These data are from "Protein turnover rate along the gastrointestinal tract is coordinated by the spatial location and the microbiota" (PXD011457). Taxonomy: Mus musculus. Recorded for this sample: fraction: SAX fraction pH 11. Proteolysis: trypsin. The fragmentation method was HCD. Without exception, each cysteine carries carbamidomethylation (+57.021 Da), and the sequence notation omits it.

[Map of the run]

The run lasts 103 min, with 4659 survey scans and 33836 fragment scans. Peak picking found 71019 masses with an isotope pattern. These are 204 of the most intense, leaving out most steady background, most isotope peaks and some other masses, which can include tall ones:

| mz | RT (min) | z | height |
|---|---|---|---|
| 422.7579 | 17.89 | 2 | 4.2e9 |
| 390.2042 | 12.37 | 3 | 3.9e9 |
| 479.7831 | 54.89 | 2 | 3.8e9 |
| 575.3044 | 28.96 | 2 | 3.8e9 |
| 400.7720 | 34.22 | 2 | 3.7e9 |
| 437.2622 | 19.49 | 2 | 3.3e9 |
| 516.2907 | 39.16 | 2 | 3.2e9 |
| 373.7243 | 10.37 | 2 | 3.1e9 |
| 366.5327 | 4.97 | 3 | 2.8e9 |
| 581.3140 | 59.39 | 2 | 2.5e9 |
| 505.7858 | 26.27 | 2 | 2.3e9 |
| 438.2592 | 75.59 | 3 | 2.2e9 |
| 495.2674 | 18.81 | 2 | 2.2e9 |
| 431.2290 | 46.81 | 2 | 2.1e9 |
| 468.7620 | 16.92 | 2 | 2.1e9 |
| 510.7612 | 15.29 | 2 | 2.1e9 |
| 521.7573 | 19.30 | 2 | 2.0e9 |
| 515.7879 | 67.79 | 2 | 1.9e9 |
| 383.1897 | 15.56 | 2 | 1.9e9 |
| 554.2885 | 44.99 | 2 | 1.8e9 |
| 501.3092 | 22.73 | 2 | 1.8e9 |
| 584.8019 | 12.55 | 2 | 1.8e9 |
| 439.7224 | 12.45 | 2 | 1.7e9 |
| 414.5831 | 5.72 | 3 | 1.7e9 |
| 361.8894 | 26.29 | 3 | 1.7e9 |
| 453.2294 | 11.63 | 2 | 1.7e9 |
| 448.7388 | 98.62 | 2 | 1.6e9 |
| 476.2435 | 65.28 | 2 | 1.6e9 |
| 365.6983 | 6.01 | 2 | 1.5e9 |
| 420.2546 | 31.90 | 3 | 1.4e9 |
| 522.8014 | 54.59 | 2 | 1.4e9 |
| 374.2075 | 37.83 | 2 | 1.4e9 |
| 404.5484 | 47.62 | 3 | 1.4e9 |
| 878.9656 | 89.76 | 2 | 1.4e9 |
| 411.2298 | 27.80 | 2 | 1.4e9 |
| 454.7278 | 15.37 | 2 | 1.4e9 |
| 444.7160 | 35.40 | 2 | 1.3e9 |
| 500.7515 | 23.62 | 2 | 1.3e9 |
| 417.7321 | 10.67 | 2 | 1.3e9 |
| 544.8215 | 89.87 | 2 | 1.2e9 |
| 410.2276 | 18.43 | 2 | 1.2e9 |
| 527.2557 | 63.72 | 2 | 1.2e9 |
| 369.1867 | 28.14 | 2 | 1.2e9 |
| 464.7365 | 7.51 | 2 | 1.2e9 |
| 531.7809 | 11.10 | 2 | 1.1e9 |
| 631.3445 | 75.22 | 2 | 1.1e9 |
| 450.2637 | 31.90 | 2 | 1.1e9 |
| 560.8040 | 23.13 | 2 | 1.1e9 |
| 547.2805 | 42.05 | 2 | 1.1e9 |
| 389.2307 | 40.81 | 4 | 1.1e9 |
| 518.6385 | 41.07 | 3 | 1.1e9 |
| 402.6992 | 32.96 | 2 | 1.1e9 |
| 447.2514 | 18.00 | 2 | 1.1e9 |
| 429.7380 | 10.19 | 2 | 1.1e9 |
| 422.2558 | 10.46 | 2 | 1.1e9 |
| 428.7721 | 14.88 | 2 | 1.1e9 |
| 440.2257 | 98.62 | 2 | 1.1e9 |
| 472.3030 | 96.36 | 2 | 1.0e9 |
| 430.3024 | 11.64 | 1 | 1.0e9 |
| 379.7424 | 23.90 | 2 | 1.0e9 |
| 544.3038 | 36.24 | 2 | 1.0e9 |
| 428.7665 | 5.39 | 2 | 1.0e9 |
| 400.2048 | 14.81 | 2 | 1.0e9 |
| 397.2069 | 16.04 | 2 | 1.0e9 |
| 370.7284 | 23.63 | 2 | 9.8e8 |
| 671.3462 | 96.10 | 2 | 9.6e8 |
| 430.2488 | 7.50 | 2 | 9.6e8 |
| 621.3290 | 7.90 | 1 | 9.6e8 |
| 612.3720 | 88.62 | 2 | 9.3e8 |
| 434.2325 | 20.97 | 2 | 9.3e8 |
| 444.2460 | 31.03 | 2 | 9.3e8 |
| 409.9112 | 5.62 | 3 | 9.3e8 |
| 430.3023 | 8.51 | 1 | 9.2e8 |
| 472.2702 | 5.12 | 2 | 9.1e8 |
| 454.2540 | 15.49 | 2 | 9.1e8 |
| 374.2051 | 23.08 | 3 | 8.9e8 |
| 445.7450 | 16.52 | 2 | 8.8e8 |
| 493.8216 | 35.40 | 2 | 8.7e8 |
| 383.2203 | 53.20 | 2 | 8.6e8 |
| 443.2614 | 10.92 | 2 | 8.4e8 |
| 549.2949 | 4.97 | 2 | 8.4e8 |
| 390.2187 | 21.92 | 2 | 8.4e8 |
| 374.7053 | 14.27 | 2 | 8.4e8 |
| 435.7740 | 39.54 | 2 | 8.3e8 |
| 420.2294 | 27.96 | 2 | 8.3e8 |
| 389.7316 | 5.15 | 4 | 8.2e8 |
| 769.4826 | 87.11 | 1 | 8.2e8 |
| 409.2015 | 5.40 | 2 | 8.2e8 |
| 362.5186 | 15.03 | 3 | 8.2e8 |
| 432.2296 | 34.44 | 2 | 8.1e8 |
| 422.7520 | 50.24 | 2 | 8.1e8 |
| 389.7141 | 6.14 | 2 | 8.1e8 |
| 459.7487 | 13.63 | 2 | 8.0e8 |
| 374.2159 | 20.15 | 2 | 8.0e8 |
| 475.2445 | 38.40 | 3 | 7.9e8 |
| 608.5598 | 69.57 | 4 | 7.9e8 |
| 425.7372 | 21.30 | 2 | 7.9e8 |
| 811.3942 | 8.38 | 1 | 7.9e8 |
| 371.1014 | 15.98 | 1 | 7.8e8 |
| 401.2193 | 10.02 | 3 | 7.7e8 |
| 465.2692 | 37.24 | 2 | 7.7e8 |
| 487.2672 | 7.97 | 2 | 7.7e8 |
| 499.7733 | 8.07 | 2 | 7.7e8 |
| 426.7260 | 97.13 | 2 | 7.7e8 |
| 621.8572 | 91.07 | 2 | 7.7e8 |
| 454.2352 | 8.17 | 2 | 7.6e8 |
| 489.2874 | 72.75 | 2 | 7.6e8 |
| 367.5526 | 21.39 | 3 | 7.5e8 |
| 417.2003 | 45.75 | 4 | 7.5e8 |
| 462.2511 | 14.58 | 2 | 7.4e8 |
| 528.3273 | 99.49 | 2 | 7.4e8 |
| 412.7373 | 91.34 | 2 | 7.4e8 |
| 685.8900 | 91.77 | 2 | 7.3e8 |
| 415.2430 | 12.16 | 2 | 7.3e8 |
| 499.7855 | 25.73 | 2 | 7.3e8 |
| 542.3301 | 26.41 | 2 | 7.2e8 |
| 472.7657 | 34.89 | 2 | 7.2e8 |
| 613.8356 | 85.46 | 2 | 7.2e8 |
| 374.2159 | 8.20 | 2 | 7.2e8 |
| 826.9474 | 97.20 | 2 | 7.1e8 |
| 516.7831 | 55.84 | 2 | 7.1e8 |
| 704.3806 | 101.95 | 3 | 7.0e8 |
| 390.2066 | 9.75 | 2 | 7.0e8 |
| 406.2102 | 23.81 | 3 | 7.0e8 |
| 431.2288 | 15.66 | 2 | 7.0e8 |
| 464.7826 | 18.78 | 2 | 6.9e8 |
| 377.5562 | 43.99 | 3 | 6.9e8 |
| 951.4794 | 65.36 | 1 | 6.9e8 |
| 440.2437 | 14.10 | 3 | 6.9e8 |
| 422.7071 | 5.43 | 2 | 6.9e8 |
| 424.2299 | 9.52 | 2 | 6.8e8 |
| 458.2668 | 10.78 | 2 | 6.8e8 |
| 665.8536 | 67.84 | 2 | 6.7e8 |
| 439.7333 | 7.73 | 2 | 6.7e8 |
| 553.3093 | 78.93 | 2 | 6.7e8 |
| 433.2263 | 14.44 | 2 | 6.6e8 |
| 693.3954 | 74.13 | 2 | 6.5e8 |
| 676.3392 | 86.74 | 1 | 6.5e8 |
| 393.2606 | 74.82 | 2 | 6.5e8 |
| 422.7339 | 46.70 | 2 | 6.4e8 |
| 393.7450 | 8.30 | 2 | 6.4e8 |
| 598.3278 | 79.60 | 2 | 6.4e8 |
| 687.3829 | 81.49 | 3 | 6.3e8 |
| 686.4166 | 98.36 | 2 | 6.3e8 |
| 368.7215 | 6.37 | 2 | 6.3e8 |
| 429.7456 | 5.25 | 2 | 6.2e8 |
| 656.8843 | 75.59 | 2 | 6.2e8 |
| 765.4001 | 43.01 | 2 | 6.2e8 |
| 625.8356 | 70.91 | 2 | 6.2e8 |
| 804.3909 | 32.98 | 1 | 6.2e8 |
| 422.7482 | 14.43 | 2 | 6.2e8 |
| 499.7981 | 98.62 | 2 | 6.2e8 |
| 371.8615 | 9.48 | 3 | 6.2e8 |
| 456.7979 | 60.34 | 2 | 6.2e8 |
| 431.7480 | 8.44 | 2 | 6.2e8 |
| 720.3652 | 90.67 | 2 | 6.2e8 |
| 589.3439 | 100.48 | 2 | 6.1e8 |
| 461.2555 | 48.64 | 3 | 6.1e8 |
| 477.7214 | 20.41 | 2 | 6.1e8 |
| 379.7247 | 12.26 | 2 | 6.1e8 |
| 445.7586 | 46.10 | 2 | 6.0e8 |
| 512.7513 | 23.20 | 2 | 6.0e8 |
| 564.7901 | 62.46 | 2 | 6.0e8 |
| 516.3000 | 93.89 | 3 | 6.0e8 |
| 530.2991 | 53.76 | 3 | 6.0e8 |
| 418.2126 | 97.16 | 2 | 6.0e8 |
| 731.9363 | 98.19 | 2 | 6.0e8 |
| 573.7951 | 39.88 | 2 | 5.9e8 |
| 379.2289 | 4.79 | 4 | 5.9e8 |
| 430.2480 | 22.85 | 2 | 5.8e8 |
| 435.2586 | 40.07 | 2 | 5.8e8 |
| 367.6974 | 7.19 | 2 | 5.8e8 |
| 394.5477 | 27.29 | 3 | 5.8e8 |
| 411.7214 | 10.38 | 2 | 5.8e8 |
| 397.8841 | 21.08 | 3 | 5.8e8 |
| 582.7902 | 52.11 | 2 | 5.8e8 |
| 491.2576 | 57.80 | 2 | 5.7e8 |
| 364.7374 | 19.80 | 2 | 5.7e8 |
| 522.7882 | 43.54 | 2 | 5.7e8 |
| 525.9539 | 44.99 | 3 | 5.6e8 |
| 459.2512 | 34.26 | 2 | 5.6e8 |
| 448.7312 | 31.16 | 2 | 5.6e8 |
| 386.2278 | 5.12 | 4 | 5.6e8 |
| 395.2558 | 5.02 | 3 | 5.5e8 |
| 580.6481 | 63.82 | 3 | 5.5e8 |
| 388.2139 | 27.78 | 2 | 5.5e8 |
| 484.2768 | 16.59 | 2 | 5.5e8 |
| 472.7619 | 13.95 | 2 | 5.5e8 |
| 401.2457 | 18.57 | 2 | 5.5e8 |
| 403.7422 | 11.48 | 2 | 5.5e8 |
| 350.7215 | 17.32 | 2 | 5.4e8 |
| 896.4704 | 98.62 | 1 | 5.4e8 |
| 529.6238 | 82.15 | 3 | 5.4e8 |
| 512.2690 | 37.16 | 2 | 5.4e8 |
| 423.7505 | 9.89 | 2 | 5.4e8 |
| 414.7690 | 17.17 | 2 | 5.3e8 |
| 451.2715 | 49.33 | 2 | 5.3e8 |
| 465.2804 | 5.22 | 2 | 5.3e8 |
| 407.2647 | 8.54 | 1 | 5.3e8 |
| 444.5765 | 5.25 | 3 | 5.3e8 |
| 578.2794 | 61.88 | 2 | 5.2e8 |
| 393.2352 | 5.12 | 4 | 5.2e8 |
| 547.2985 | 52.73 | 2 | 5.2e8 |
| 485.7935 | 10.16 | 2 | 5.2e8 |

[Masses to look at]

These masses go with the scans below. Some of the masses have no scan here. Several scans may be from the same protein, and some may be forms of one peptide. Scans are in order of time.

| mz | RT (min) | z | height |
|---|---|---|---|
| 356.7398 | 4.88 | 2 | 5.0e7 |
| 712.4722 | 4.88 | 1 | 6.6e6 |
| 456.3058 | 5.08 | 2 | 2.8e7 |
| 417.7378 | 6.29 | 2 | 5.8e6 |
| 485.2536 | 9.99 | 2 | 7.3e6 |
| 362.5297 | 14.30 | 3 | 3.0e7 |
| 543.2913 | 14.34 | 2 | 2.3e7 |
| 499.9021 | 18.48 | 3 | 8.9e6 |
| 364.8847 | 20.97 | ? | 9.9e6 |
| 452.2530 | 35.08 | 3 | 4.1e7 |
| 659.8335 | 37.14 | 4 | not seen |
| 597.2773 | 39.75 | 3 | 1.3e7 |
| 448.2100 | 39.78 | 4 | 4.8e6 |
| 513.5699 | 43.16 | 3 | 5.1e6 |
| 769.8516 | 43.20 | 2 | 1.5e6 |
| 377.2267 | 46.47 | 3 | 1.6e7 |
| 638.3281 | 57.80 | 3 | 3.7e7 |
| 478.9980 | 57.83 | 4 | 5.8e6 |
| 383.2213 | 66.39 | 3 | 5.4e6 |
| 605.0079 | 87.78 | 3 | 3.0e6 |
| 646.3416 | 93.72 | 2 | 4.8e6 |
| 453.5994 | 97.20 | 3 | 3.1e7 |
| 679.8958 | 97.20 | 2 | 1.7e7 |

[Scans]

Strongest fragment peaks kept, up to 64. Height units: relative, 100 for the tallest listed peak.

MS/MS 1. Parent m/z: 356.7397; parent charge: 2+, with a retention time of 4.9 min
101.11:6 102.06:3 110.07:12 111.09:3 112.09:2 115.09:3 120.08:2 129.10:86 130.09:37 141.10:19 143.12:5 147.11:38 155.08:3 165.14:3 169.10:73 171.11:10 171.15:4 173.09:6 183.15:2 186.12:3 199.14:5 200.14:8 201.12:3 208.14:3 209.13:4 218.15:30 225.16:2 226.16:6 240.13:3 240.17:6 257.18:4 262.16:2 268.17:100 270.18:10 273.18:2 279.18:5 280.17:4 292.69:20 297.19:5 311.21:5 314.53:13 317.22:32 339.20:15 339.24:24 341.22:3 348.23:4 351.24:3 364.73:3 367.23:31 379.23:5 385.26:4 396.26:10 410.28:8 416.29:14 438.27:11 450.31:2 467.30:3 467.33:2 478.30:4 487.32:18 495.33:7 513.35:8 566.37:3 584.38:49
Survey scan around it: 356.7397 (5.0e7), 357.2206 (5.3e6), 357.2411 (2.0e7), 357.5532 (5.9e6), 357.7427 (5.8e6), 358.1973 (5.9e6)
First choice: KPAVVAK 0.99
Interpreted peaks: 101.11 -> a1+, 129.10 -> y1-H2O+, 130.09 -> y1-NH3+, 147.11 -> y1+, 200.14 -> y2-H2O+, 201.12 -> y2-NH3+, 208.14 -> b2-H2O+, 209.13 -> b2-NH3+, 218.15 -> y2+, 226.16 -> b2+, 268.17 -> internal-PAV, 270.18 -> internal-AVV, 279.18 -> b3-H2O+, 280.17 -> b3-NH3+, 292.69 -> y6++, 297.19 -> b3+, 317.22 -> y3+, 341.22 -> internal-AVVA, 348.23 -> parent-NH3++, 367.23 -> internal-PAVV, 379.23 -> b4-NH3+, 396.26 -> b4+, 416.29 -> y4+, 438.27 -> internal-PAVVA, 467.33 -> a5+, 478.30 -> b5-NH3+, 487.32 -> y5+, 495.33 -> b5+, 566.37 -> b6+, 584.38 -> y6+

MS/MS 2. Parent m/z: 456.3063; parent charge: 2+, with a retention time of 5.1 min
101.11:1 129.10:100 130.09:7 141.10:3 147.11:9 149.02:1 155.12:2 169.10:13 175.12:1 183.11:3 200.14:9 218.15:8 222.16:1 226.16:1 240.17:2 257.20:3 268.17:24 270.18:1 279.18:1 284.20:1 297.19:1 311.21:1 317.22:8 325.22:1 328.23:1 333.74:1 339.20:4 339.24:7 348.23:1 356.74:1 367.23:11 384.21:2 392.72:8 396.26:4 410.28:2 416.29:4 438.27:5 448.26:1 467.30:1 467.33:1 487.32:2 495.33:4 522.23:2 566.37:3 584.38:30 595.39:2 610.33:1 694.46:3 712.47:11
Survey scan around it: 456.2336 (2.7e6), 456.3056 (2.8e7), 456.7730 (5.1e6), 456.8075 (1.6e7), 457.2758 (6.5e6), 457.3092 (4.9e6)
Against scan 1, this peptide measures about 199.13 Da heavier. Recurring here: scan 1's y1+, y2+, y3+, y4+, y5+ and y6+. Moved by the same mass: scan 1's b4+ to 595.39 (b6+ here), b5+ to 694.46 (b7+ here).
First choice: AKKPAVVAK 0.99
Interpreted peaks: 101.11 -> Imm-K, 129.10 -> y1-H2O+, 130.09 -> y1-NH3+, 147.11 -> y1+, 183.11 -> b2-NH3+, 200.14 -> b2+, 218.15 -> y2+, 268.17 -> internal-PAV, 270.18 -> internal-AVV, 297.19 -> internal-KPA, 311.21 -> b3-NH3+, 317.22 -> y3+, 328.23 -> b3+, 348.23 -> y7-NH3++, 356.74 -> y7++, 367.23 -> internal-PAVV, 396.26 -> internal-KPAV, 416.29 -> y4+, 438.27 -> internal-PAVVA, 487.32 -> y5+, 584.38 -> y6+, 595.39 -> b6+, 694.46 -> b7+, 712.47 -> y7+

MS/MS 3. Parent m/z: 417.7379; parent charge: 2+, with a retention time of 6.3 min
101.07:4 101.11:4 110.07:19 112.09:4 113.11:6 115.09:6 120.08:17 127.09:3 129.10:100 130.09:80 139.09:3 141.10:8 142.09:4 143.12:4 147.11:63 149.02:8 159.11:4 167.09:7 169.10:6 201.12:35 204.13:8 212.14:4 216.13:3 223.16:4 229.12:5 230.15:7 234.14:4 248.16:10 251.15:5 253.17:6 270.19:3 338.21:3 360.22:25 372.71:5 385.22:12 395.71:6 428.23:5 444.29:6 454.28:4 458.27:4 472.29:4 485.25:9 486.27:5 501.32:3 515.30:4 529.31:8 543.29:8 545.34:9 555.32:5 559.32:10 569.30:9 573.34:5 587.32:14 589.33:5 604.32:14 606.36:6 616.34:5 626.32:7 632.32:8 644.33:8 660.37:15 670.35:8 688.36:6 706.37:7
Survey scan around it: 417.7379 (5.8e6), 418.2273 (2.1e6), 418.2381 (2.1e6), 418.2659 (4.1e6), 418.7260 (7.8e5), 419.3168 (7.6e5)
First choice: DLRTTTK 0.99
Interpreted peaks: 101.11 -> Imm-K, 112.09 -> Imm-R-NH3, 129.10 -> y1-H2O+, 130.09 -> y1-NH3+, 147.11 -> y1+, 201.12 -> a2+, 229.12 -> b2+, 230.15 -> y2-H2O+, 248.16 -> y2+, 270.19 -> internal-LR, 360.22 -> y6++, 385.22 -> b3+, 458.27 -> a4+, 472.29 -> internal-LRTT, 486.27 -> b4+, 559.32 -> a5+, 569.30 -> b5-H2O+, 587.32 -> b5+, 589.33 -> y5-NH3+, 606.36 -> y5+, 660.37 -> a6+, 670.35 -> b6-H2O+, 688.36 -> b6+

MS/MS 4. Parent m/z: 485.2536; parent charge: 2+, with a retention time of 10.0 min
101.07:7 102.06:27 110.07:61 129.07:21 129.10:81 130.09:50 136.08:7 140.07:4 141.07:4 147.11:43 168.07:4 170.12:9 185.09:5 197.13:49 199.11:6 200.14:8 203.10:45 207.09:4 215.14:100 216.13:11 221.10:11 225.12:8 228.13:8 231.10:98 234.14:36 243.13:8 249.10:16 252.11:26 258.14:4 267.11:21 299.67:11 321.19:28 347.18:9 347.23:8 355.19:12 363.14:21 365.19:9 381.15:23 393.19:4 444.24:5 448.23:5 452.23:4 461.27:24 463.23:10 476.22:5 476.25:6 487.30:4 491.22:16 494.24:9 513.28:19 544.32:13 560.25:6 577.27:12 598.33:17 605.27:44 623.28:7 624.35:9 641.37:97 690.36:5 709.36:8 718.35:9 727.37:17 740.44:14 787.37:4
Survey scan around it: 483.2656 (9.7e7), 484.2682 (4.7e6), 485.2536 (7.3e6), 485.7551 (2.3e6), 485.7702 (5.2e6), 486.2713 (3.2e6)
First choice: EIEHNLSK 0.99
Interpreted peaks: 102.06 -> a1+, 110.07 -> Imm-H, 129.10 -> y1-H2O+, 130.09 -> y1-NH3+, 147.11 -> y1+, 200.14 -> internal-NL-CO, 215.14 -> a2+, 216.13 -> y2-H2O+, 225.12 -> b2-H2O+, 228.13 -> internal-NL, 234.14 -> y2+, 243.13 -> b2+, 249.10 -> internal-EH-H2O, 252.11 -> internal-HN, 267.11 -> internal-EH, 299.67 -> y5++, 347.23 -> y3+, 355.19 -> y6-H2O++, 363.14 -> internal-EHN-H2O, 365.19 -> internal-HNL, 381.15 -> internal-EHN, 444.24 -> y4-NH3+, 452.23 -> internal-HNLS, 461.27 -> y4+, 491.22 -> b4-H2O+, 494.24 -> internal-IEHN, 598.33 -> y5+, 605.27 -> b5-H2O+, 623.28 -> b5+, 709.36 -> y6-H2O+, 718.35 -> b6-H2O+, 727.37 -> y6+
Likely co-fragmented peptide: TEVPGPRSK, charge 2, m/z 485.77; its peaks: 231.10 -> b2+, 487.30 -> y4+, 544.32 -> y5+, 641.37 -> y6+, 740.44 -> y7+

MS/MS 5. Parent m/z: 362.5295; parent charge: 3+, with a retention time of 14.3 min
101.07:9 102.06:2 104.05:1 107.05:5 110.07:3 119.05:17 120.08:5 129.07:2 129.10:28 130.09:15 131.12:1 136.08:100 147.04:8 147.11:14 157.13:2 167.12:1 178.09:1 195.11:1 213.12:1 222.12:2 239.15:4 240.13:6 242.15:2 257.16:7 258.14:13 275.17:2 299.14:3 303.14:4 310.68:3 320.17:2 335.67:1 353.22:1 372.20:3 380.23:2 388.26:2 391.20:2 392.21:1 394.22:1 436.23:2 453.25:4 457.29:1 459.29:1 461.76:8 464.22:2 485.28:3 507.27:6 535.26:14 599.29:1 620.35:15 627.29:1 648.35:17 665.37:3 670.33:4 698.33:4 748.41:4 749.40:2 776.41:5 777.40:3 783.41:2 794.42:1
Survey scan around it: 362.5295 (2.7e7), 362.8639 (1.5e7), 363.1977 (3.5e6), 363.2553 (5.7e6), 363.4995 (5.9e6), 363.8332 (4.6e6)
First choice: YYRGSALQK 0.99
Interpreted peaks: 101.07 -> Imm-Q, 129.10 -> y1-H2O+, 130.09 -> y1-NH3+, 136.08 -> Imm-Y, 147.11 -> y1+, 242.15 -> internal-LQ, 257.16 -> y2-H2O+, 258.14 -> y2-NH3+, 275.17 -> y2+, 299.14 -> a2+, 320.17 -> internal-YR, 372.20 -> internal-RGSA, 380.23 -> y7++, 388.26 -> y3+, 453.25 -> y8-NH3++, 459.29 -> y4+, 461.76 -> y8++, 464.22 -> internal-YRGS, 599.29 -> a5+, 627.29 -> b5+, 670.33 -> a6+, 698.33 -> b6+

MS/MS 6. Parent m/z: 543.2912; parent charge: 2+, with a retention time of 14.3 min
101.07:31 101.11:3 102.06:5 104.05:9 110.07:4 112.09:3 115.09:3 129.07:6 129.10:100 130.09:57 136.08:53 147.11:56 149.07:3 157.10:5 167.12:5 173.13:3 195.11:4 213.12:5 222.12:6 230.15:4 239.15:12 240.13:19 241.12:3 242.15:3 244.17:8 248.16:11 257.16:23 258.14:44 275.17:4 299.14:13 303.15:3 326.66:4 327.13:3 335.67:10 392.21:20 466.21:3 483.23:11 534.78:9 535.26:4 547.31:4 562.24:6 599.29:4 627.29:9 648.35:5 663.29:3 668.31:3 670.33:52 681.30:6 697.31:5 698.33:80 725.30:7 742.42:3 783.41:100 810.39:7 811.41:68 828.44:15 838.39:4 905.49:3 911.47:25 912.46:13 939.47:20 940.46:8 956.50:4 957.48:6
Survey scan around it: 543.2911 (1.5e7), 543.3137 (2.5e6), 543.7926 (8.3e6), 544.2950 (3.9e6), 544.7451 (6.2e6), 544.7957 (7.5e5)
Same neutral mass as scan 5, in a different charge state and at about the same time. The peaks in common include that scan's b5+, b6+, y1+ and y2+.
First choice: YYRGSALQK 0.99
Interpreted peaks: 101.07 -> Imm-Q, 101.11 -> Imm-K, 112.09 -> Imm-R-NH3, 129.10 -> y1-H2O+, 130.09 -> y1-NH3+, 136.08 -> Imm-Y, 147.11 -> y1+, 230.15 -> y4++, 242.15 -> internal-LQ, 257.16 -> y2-H2O+, 258.14 -> y2-NH3+, 275.17 -> y2+, 299.14 -> a2+, 327.13 -> b2+, 466.21 -> b3-NH3+, 483.23 -> b3+, 534.78 -> parent-NH3++, 599.29 -> a5+, 627.29 -> b5+, 670.33 -> a6+, 681.30 -> b6-NH3+, 698.33 -> b6+, 742.42 -> y7-NH3+, 783.41 -> a7+, 811.41 -> b7+, 905.49 -> y8-NH3+, 911.47 -> a8+, 939.47 -> b8+

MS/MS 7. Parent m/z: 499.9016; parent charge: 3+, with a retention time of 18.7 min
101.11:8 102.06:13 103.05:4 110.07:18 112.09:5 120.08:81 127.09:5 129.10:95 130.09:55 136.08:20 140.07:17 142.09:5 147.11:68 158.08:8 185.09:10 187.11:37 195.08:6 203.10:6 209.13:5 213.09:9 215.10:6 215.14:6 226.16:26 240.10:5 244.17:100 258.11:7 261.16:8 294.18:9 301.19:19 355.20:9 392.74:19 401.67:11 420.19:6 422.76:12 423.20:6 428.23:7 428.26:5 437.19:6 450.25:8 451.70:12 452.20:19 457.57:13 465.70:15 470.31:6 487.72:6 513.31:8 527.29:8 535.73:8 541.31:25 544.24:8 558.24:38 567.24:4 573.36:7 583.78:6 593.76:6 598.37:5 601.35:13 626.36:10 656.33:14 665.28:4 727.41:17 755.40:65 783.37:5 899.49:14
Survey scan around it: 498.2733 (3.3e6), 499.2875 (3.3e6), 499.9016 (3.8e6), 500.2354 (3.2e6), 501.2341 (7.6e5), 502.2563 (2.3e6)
First choice: ETTHRYCANAFK 0.90
Interpreted peaks: 101.11 -> Imm-K, 102.06 -> a1+, 110.07 -> Imm-H, 112.09 -> Imm-R-NH3, 120.08 -> Imm-F, 129.10 -> y1-H2O+, 130.09 -> y1-NH3+, 136.08 -> Imm-Y, 147.11 -> y1+, 203.10 -> a2+, 213.09 -> b2-H2O+, 294.18 -> y2+, 465.70 -> b7-H2O++, 558.24 -> b9-H2O++, 567.24 -> b9++, 583.78 -> y9++, 593.76 -> b10-H2O++

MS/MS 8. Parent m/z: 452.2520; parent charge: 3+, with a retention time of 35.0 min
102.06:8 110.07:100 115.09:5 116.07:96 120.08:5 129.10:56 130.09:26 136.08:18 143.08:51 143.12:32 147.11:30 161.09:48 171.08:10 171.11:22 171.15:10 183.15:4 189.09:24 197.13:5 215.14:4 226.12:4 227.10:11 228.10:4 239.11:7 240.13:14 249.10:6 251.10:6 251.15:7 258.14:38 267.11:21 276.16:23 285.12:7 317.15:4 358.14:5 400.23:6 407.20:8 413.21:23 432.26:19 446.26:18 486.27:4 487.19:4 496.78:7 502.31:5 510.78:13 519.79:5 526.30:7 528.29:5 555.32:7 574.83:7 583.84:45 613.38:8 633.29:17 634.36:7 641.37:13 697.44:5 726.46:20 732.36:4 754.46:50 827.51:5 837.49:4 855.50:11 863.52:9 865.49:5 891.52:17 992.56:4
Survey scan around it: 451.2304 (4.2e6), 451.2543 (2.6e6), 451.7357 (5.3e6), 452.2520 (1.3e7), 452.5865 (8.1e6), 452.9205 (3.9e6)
First choice: STGSVRQLLHEK 0.99
Interpreted peaks: 102.06 -> Imm-E, 110.07 -> Imm-H, 129.10 -> y1-H2O+, 130.09 -> y1-NH3+, 147.11 -> y1+, 161.09 -> a2+, 171.08 -> b2-H2O+, 189.09 -> b2+, 228.10 -> b3-H2O+, 258.14 -> y2-H2O+, 276.16 -> y2+, 400.23 -> internal-GSVR, 413.21 -> y3+, 526.30 -> y4+, 555.32 -> y9++, 574.83 -> y10-H2O++, 583.84 -> y10++, 634.36 -> y11++

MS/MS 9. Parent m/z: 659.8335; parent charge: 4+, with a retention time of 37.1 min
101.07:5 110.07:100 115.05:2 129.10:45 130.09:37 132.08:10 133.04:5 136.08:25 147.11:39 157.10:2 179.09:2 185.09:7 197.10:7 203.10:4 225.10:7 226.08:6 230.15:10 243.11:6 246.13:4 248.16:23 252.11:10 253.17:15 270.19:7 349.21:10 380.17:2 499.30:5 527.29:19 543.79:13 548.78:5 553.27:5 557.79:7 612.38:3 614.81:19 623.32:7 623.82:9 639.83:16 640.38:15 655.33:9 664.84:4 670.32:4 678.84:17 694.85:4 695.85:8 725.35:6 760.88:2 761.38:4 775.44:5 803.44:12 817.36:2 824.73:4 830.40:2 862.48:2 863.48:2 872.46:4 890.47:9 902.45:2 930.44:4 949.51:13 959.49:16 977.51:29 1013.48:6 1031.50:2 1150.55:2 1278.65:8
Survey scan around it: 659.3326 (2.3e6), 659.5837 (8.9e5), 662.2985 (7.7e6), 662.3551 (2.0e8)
First choice: LRQEIYSSHNQPSCGGRTTITTK picked at isotope +2 0.99
Interpreted peaks: 101.07 -> Imm-Q, 110.07 -> Imm-H, 115.05 -> internal-GG, 129.10 -> y1-H2O+, 130.09 -> y1-NH3+, 133.04 -> Imm-C(cam), 136.08 -> Imm-Y, 147.11 -> y1+, 157.10 -> internal-PS-CO, 185.09 -> internal-PS, 197.10 -> internal-SH-CO, 203.10 -> internal-TT, 225.10 -> internal-SH, 230.15 -> y2-H2O+, 243.11 -> internal-NQ, 248.16 -> y2+, 252.11 -> internal-HN, 253.17 -> b2-NH3+, 270.19 -> b2+, 349.21 -> y3+, 380.17 -> internal-HNQ, 499.30 -> a4+, 527.29 -> b4+, 548.78 -> b9-H2O++, 553.27 -> y15+++, 557.79 -> b9++, 612.38 -> a5+, 614.81 -> b10++, 639.83 -> y12++, 640.38 -> b5+, 670.32 -> b11-NH3++, 678.84 -> b11++, 694.85 -> y13-H2O++, 760.88 -> y14++, 761.38 -> y14++ M+1, 775.44 -> a6+, 803.44 -> b6+, 862.48 -> a7+, 863.48 -> a7+ M+1, 872.46 -> b7-H2O+, 890.47 -> b7+, 949.51 -> a8+, 959.49 -> b8-H2O+, 977.51 -> b8+, 1278.65 -> y12+

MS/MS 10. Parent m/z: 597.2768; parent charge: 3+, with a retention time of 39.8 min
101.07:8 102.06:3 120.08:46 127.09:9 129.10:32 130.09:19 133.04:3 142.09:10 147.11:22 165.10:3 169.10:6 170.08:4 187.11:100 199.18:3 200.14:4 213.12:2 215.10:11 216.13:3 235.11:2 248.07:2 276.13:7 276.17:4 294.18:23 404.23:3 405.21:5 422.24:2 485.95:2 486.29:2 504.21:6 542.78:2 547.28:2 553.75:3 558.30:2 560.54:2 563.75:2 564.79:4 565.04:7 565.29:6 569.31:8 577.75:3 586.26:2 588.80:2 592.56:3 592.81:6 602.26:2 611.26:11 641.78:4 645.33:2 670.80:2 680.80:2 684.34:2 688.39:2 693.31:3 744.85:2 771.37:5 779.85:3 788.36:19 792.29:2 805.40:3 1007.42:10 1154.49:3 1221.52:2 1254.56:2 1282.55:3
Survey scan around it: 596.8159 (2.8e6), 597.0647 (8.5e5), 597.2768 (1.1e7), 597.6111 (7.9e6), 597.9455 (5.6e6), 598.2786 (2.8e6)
First choice: DVSKREGSCSDFQFK 0.99
Interpreted peaks: 101.07 -> Imm-Q, 102.06 -> Imm-E, 120.08 -> Imm-F, 129.10 -> y1-H2O+, 130.09 -> y1-NH3+, 133.04 -> Imm-C(cam), 147.11 -> y1+, 187.11 -> a2+, 215.10 -> b2+, 216.13 -> internal-SK, 248.07 -> internal-SC, 276.13 -> internal-FQ, 276.17 -> y2-H2O+, 294.18 -> y2+, 404.23 -> y3-H2O+, 405.21 -> y3-NH3+, 422.24 -> y3+, 553.75 -> b10++, 569.31 -> y4+, 602.26 -> b11-H2O++, 611.26 -> b11++, 680.80 -> y11++, 684.34 -> y5+, 744.85 -> y12++, 771.37 -> y6+, 779.85 -> y13-NH3++, 788.36 -> y13++, 1221.52 -> b11+

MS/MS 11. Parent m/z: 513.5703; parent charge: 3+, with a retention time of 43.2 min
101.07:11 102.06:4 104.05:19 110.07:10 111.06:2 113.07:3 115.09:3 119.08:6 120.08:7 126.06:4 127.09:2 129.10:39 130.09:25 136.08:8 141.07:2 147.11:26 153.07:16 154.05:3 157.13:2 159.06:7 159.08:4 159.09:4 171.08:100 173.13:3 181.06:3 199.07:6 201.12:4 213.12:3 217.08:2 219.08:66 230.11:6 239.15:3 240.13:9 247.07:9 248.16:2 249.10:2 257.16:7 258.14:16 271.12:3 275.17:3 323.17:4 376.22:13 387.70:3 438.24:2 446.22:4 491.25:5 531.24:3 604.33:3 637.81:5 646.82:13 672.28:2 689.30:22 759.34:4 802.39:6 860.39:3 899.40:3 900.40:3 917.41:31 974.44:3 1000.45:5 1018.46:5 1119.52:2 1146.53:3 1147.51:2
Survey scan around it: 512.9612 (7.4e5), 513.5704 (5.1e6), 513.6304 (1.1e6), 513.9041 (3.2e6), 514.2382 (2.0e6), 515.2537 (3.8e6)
First choice: DMGTMRQDIDTQK 0.99
Interpreted peaks: 101.07 -> Imm-Q, 104.05 -> Imm-M, 129.10 -> y1-H2O+, 130.09 -> y1-NH3+, 147.11 -> y1+, 219.08 -> a2+, 247.07 -> b2+, 257.16 -> y2-H2O+, 258.14 -> y2-NH3+, 275.17 -> y2+, 376.22 -> y3+, 446.22 -> internal-GTMR, 491.25 -> y4+, 531.24 -> internal-MRQD, 604.33 -> y5+, 637.81 -> y11-H2O++, 646.82 -> y11++

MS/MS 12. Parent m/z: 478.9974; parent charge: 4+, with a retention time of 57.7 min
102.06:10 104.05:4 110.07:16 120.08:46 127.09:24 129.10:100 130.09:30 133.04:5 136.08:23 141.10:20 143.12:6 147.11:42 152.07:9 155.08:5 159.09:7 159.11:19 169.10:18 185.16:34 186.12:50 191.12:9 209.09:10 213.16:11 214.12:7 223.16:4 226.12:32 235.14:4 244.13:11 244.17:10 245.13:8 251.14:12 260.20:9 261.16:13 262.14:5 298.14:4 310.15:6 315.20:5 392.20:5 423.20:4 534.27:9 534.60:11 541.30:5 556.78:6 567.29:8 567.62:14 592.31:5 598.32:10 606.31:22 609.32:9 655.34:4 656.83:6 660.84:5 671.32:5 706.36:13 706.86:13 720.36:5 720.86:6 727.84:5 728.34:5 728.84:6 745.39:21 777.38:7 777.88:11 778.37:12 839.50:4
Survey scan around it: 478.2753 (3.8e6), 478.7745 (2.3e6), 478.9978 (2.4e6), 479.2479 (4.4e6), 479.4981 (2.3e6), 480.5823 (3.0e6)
First choice: NVVYERVRTYSGPMNK 0.90
Interpreted peaks: 102.06 -> Imm-E, 104.05 -> Imm-M, 129.10 -> y1-H2O+, 130.09 -> y1-NH3+, 136.08 -> Imm-Y, 147.11 -> y1+, 186.12 -> a2+, 214.12 -> b2+, 244.13 -> y2-NH3+, 245.13 -> y4++, 261.16 -> y2+, 392.20 -> y3+, 534.27 -> y13+++, 534.60 -> y13+++ M+1, 567.29 -> y14+++, 567.62 -> y14+++ M+1

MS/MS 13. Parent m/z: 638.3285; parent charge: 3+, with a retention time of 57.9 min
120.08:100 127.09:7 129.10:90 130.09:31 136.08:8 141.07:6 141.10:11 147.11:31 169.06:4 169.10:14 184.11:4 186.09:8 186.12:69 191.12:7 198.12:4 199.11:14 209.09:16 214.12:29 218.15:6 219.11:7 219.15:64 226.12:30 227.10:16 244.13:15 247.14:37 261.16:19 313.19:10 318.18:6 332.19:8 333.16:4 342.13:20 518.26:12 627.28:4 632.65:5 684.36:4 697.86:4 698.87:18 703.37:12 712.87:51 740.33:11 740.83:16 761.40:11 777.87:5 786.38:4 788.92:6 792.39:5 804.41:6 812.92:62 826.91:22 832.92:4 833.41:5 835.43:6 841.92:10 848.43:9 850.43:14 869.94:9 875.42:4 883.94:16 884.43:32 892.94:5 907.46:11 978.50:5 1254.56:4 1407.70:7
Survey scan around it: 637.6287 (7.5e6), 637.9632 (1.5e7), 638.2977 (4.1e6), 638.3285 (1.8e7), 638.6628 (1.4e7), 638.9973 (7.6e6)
The same neutral mass as scan 12, at another charge and at about the same time. Shared peaks include that scan's b2+, y1+ and y2+.
First choice: NVVYERVRTYSGPMNK 0.90
Interpreted peaks: 129.10 -> y1-H2O+, 130.09 -> y1-NH3+, 136.08 -> Imm-Y, 147.11 -> y1+, 186.12 -> a2+, 214.12 -> b2+, 244.13 -> y2-NH3+, 261.16 -> y2+, 313.19 -> b3+, 518.26 -> y9-H2O++, 632.65 -> parent-NH3+++, 684.36 -> b11++, 712.87 -> b12++, 761.40 -> b6+, 792.39 -> y13-NH3++, 826.91 -> b14++, 841.92 -> y14-NH3++, 850.43 -> y14++, 875.42 -> b15-NH3++, 883.94 -> b15++, 884.43 -> b15++ M+1, 1407.70 -> b12-NH3+
Likely co-fragmented peptide: VFANPEDCAGFGKGENAK, charge 3, m/z 637.63; its peaks: 218.15 -> y2+, 247.14 -> b2+, 318.18 -> b3+, 332.19 -> y3+, 703.37 -> y7+, 907.46 -> y9+, 978.50 -> y10+

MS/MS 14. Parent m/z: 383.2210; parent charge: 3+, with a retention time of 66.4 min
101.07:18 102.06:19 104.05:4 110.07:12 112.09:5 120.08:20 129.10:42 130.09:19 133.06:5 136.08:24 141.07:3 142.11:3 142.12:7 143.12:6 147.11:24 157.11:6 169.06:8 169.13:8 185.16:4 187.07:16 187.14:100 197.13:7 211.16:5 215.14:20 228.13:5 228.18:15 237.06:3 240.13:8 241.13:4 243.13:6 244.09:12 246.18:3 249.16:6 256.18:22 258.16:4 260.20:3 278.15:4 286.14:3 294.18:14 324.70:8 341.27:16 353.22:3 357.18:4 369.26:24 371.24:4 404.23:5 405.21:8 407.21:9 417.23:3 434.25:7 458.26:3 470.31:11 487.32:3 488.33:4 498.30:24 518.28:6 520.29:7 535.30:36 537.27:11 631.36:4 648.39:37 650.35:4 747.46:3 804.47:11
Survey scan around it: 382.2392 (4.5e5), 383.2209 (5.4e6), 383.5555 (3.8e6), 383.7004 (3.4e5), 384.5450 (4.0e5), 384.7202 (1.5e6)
First choice: TLEGVITRMK 0.99
Interpreted peaks: 102.06 -> Imm-E, 104.05 -> Imm-M, 112.09 -> Imm-R-NH3, 129.10 -> y1-H2O+, 130.09 -> y1-NH3+, 147.11 -> y1+, 187.14 -> a2+, 197.13 -> b2-H2O+, 215.14 -> b2+, 278.15 -> y2+, 286.14 -> internal-EGV, 324.70 -> y5++, 371.24 -> internal-ITR, 417.23 -> y3-NH3+, 434.25 -> y3+, 458.26 -> y8-H2O++, 470.31 -> internal-VITR, 518.28 -> y4-NH3+, 535.30 -> y4+, 631.36 -> y5-NH3+, 648.39 -> y5+, 747.46 -> y6+, 804.47 -> y7+

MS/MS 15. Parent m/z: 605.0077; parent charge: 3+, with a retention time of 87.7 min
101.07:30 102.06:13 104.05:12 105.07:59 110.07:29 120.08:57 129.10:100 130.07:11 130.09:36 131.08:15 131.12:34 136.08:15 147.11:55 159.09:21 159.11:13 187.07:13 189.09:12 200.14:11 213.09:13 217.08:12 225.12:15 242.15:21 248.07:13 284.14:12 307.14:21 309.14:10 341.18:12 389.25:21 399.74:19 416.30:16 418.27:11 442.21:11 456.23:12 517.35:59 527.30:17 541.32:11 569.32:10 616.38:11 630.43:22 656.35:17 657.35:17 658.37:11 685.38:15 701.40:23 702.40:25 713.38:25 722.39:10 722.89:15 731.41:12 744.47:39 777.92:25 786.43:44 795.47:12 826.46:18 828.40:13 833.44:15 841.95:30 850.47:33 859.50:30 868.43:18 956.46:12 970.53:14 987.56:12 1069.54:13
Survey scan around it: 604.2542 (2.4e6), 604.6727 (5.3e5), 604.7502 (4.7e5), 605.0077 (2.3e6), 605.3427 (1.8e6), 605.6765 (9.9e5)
First choice: IQERWLQDNLTLRK 0.99
Interpreted peaks: 101.07 -> Imm-Q, 102.06 -> Imm-E, 129.10 -> y1-H2O+, 130.09 -> y1-NH3+, 147.11 -> y1+, 159.09 -> Imm-W, 200.14 -> y3-NH3++, 225.12 -> b2-NH3+, 242.15 -> b2+, 416.30 -> y3+, 517.35 -> y4+, 527.30 -> b4+, 630.43 -> y5+, 685.38 -> a5+, 713.38 -> b5+, 744.47 -> y6+, 777.92 -> y12-NH3++, 786.43 -> y12++, 826.46 -> b6+, 841.95 -> y13-NH3++, 850.47 -> y13++, 859.50 -> y7+, 970.53 -> y8-NH3+, 987.56 -> y8+, 1069.54 -> b8+
Likely co-fragmented peptide: GRQNISPDKIPWSALK, charge 3, m/z 604.00; its peaks: 418.27 -> y4+, 456.23 -> b4+, 569.32 -> b5+, 656.35 -> b6+, 701.40 -> y6+, 868.43 -> b8+

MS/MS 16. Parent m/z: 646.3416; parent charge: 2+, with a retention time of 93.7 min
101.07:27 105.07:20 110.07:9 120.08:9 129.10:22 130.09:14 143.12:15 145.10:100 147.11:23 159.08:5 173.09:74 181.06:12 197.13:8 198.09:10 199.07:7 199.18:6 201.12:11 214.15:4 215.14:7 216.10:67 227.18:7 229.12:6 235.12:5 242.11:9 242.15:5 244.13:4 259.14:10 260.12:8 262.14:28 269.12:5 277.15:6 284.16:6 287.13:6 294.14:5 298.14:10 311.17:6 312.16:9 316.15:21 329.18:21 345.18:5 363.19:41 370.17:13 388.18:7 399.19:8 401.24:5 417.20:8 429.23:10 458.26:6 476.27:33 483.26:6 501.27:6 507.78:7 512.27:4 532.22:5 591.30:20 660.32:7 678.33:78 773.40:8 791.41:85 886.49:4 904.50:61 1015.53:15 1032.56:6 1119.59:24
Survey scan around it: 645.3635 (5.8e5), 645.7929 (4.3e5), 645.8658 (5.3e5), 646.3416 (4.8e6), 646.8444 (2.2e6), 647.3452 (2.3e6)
First choice: TASQLLSDLTDK 0.99
Interpreted peaks: 101.07 -> Imm-Q, 129.10 -> y1-H2O+, 130.09 -> y1-NH3+, 145.10 -> a2+, 147.11 -> y1+, 159.08 -> internal-AS, 173.09 -> b2+, 197.13 -> internal-LT-H2O, 198.09 -> internal-SQ-H2O, 199.18 -> internal-LL-CO, 201.12 -> internal-LS, 214.15 -> internal-QL-CO, 215.14 -> internal-LT, 216.10 -> internal-SQ, 227.18 -> internal-LL, 229.12 -> internal-DL, 242.11 -> b3-H2O+, 242.15 -> internal-QL, 244.13 -> y2-H2O+, 260.12 -> b3+, 262.14 -> y2+, 269.12 -> internal-ASQ-H2O, 287.13 -> internal-ASQ, 298.14 -> internal-LSD-H2O, 311.17 -> internal-SQL-H2O, 316.15 -> internal-LSD, 329.18 -> internal-SQL, 345.18 -> y3-H2O+, 363.19 -> y3+, 370.17 -> b4-H2O+, 388.18 -> b4+, 417.20 -> internal-SDLT, 429.23 -> internal-LLSD, 458.26 -> y4-H2O+, 476.27 -> y4+, 483.26 -> b5-H2O+, 501.27 -> b5+, 507.78 -> y9-H2O++, 591.30 -> y5+, 660.32 -> y6-H2O+, 678.33 -> y6+, 773.40 -> y7-H2O+, 791.41 -> y7+, 886.49 -> y8-H2O+, 904.50 -> y8+, 1015.53 -> y9-NH3+, 1032.56 -> y9+, 1119.59 -> y10+

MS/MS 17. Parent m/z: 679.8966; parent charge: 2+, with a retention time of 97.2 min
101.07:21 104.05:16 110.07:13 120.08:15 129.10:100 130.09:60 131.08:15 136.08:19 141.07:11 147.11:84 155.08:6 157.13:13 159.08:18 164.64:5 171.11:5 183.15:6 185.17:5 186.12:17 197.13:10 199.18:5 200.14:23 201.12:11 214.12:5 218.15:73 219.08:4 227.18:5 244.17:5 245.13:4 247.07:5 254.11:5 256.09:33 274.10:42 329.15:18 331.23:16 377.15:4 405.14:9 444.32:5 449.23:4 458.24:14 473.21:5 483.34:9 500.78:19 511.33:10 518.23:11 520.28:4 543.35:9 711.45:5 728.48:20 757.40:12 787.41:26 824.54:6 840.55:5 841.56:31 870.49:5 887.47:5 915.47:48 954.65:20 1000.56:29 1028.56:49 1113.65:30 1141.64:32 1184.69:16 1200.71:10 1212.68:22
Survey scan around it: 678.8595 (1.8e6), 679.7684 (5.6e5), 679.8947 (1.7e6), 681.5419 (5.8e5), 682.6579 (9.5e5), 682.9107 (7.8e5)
First choice: ASDMLIRQLLAK 0.99
Interpreted peaks: 101.07 -> Imm-Q, 104.05 -> Imm-M, 129.10 -> y1-H2O+, 130.09 -> y1-NH3+, 131.08 -> a2+, 141.07 -> b2-H2O+, 147.11 -> y1+, 159.08 -> b2+, 199.18 -> internal-LI-CO, 200.14 -> y2-H2O+, 201.12 -> y2-NH3+, 218.15 -> y2+, 219.08 -> internal-DM-CO, 227.18 -> internal-LI, 245.13 -> internal-ML, 247.07 -> internal-DM, 256.09 -> b3-H2O+, 274.10 -> b3+, 331.23 -> y3+, 377.15 -> a4+, 405.14 -> b4+, 444.32 -> y4+, 449.23 -> b8-H2O++, 458.24 -> b8++, 511.33 -> internal-LIRQ, 518.23 -> b5+, 543.35 -> y9++, 711.45 -> y6-NH3+, 728.48 -> y6+, 787.41 -> b7+, 824.54 -> y7-NH3+, 841.56 -> y7+, 887.47 -> a8+, 915.47 -> b8+, 954.65 -> y8+, 1000.56 -> a9+, 1028.56 -> b9+, 1113.65 -> a10+, 1141.64 -> b10+, 1184.69 -> a11+, 1200.71 -> y10+, 1212.68 -> b11+

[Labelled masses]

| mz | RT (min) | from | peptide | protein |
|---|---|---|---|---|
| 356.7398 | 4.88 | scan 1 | KPAVVAK | Eef1b |
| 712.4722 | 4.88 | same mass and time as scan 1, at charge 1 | KPAVVAK | Eef1b |
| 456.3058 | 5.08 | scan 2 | AKKPAVVAK | Eef1b |
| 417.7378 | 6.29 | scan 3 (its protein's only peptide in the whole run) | DLRTTTK | Marveld2 (rests on one peptide) |
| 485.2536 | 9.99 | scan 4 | EIEHNLSK | Rad50 |
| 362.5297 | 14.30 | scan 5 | YYRGSALQK | Rbm25 |
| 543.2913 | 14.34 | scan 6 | YYRGSALQK | Rbm25 |
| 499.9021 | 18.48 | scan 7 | ETTHRYCANAFK | Abce1 |
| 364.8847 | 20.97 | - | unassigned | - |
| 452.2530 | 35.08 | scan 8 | STGSVRQLLHEK | Abce1 |
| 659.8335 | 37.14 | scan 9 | LRQEIYSSHNQPSCGGRTTITTK picked at isotope +2 | Pof1b |
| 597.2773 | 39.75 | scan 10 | DVSKREGSCSDFQFK | Pof1b |
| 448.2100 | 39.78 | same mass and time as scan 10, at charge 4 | DVSKREGSCSDFQFK | Pof1b |
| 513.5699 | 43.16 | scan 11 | DMGTMRQDIDTQK | Rad50 |
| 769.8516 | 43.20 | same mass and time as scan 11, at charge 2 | DMGTMRQDIDTQK | Rad50 |
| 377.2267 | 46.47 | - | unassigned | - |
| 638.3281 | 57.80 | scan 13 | NVVYERVRTYSGPMNK | Pof1b |
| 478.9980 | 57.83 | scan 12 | NVVYERVRTYSGPMNK | Pof1b |
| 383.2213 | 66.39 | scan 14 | TLEGVITRMK | Rad50 |
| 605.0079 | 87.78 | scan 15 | IQERWLQDNLTLRK | Rad50 |
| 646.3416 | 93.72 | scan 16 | TASQLLSDLTDK | Rad50 |
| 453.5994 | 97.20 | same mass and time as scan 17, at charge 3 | ASDMLIRQLLAK | Rbm25 |
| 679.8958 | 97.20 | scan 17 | ASDMLIRQLLAK | Rbm25 |

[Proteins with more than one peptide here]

- Scans 1 and 2: 2 peptides of Elongation factor 1-beta (Eef1b, O70251). These scans cover residues 131-139 of its 225 residues.
- Scans 4, 11, 14, 15 and 16: 5 peptides of DNA repair protein RAD50 (Rad50, P70388). These scans cover residues 113-122, 257-264, 410-421 and 1000-1026 of its 1312 residues.
- Scans 5, 6 and 17: 2 peptides of RNA-binding protein 25 (Rbm25, B2RY56). These scans cover residues 98-109 and 507-515 of its 838 residues.
- Scans 7 and 8: 2 peptides of ATP-binding cassette sub-family E member 1 (Abce1, P61222). These scans cover residues 82-93 and 420-431 of its 599 residues.
- Scans 9, 10, 12 and 13: 3 peptides of Protein POF1B (Pof1b, Q8K4L4). These scans cover residues 47-62, 486-500 and 525-547 of its 587 residues.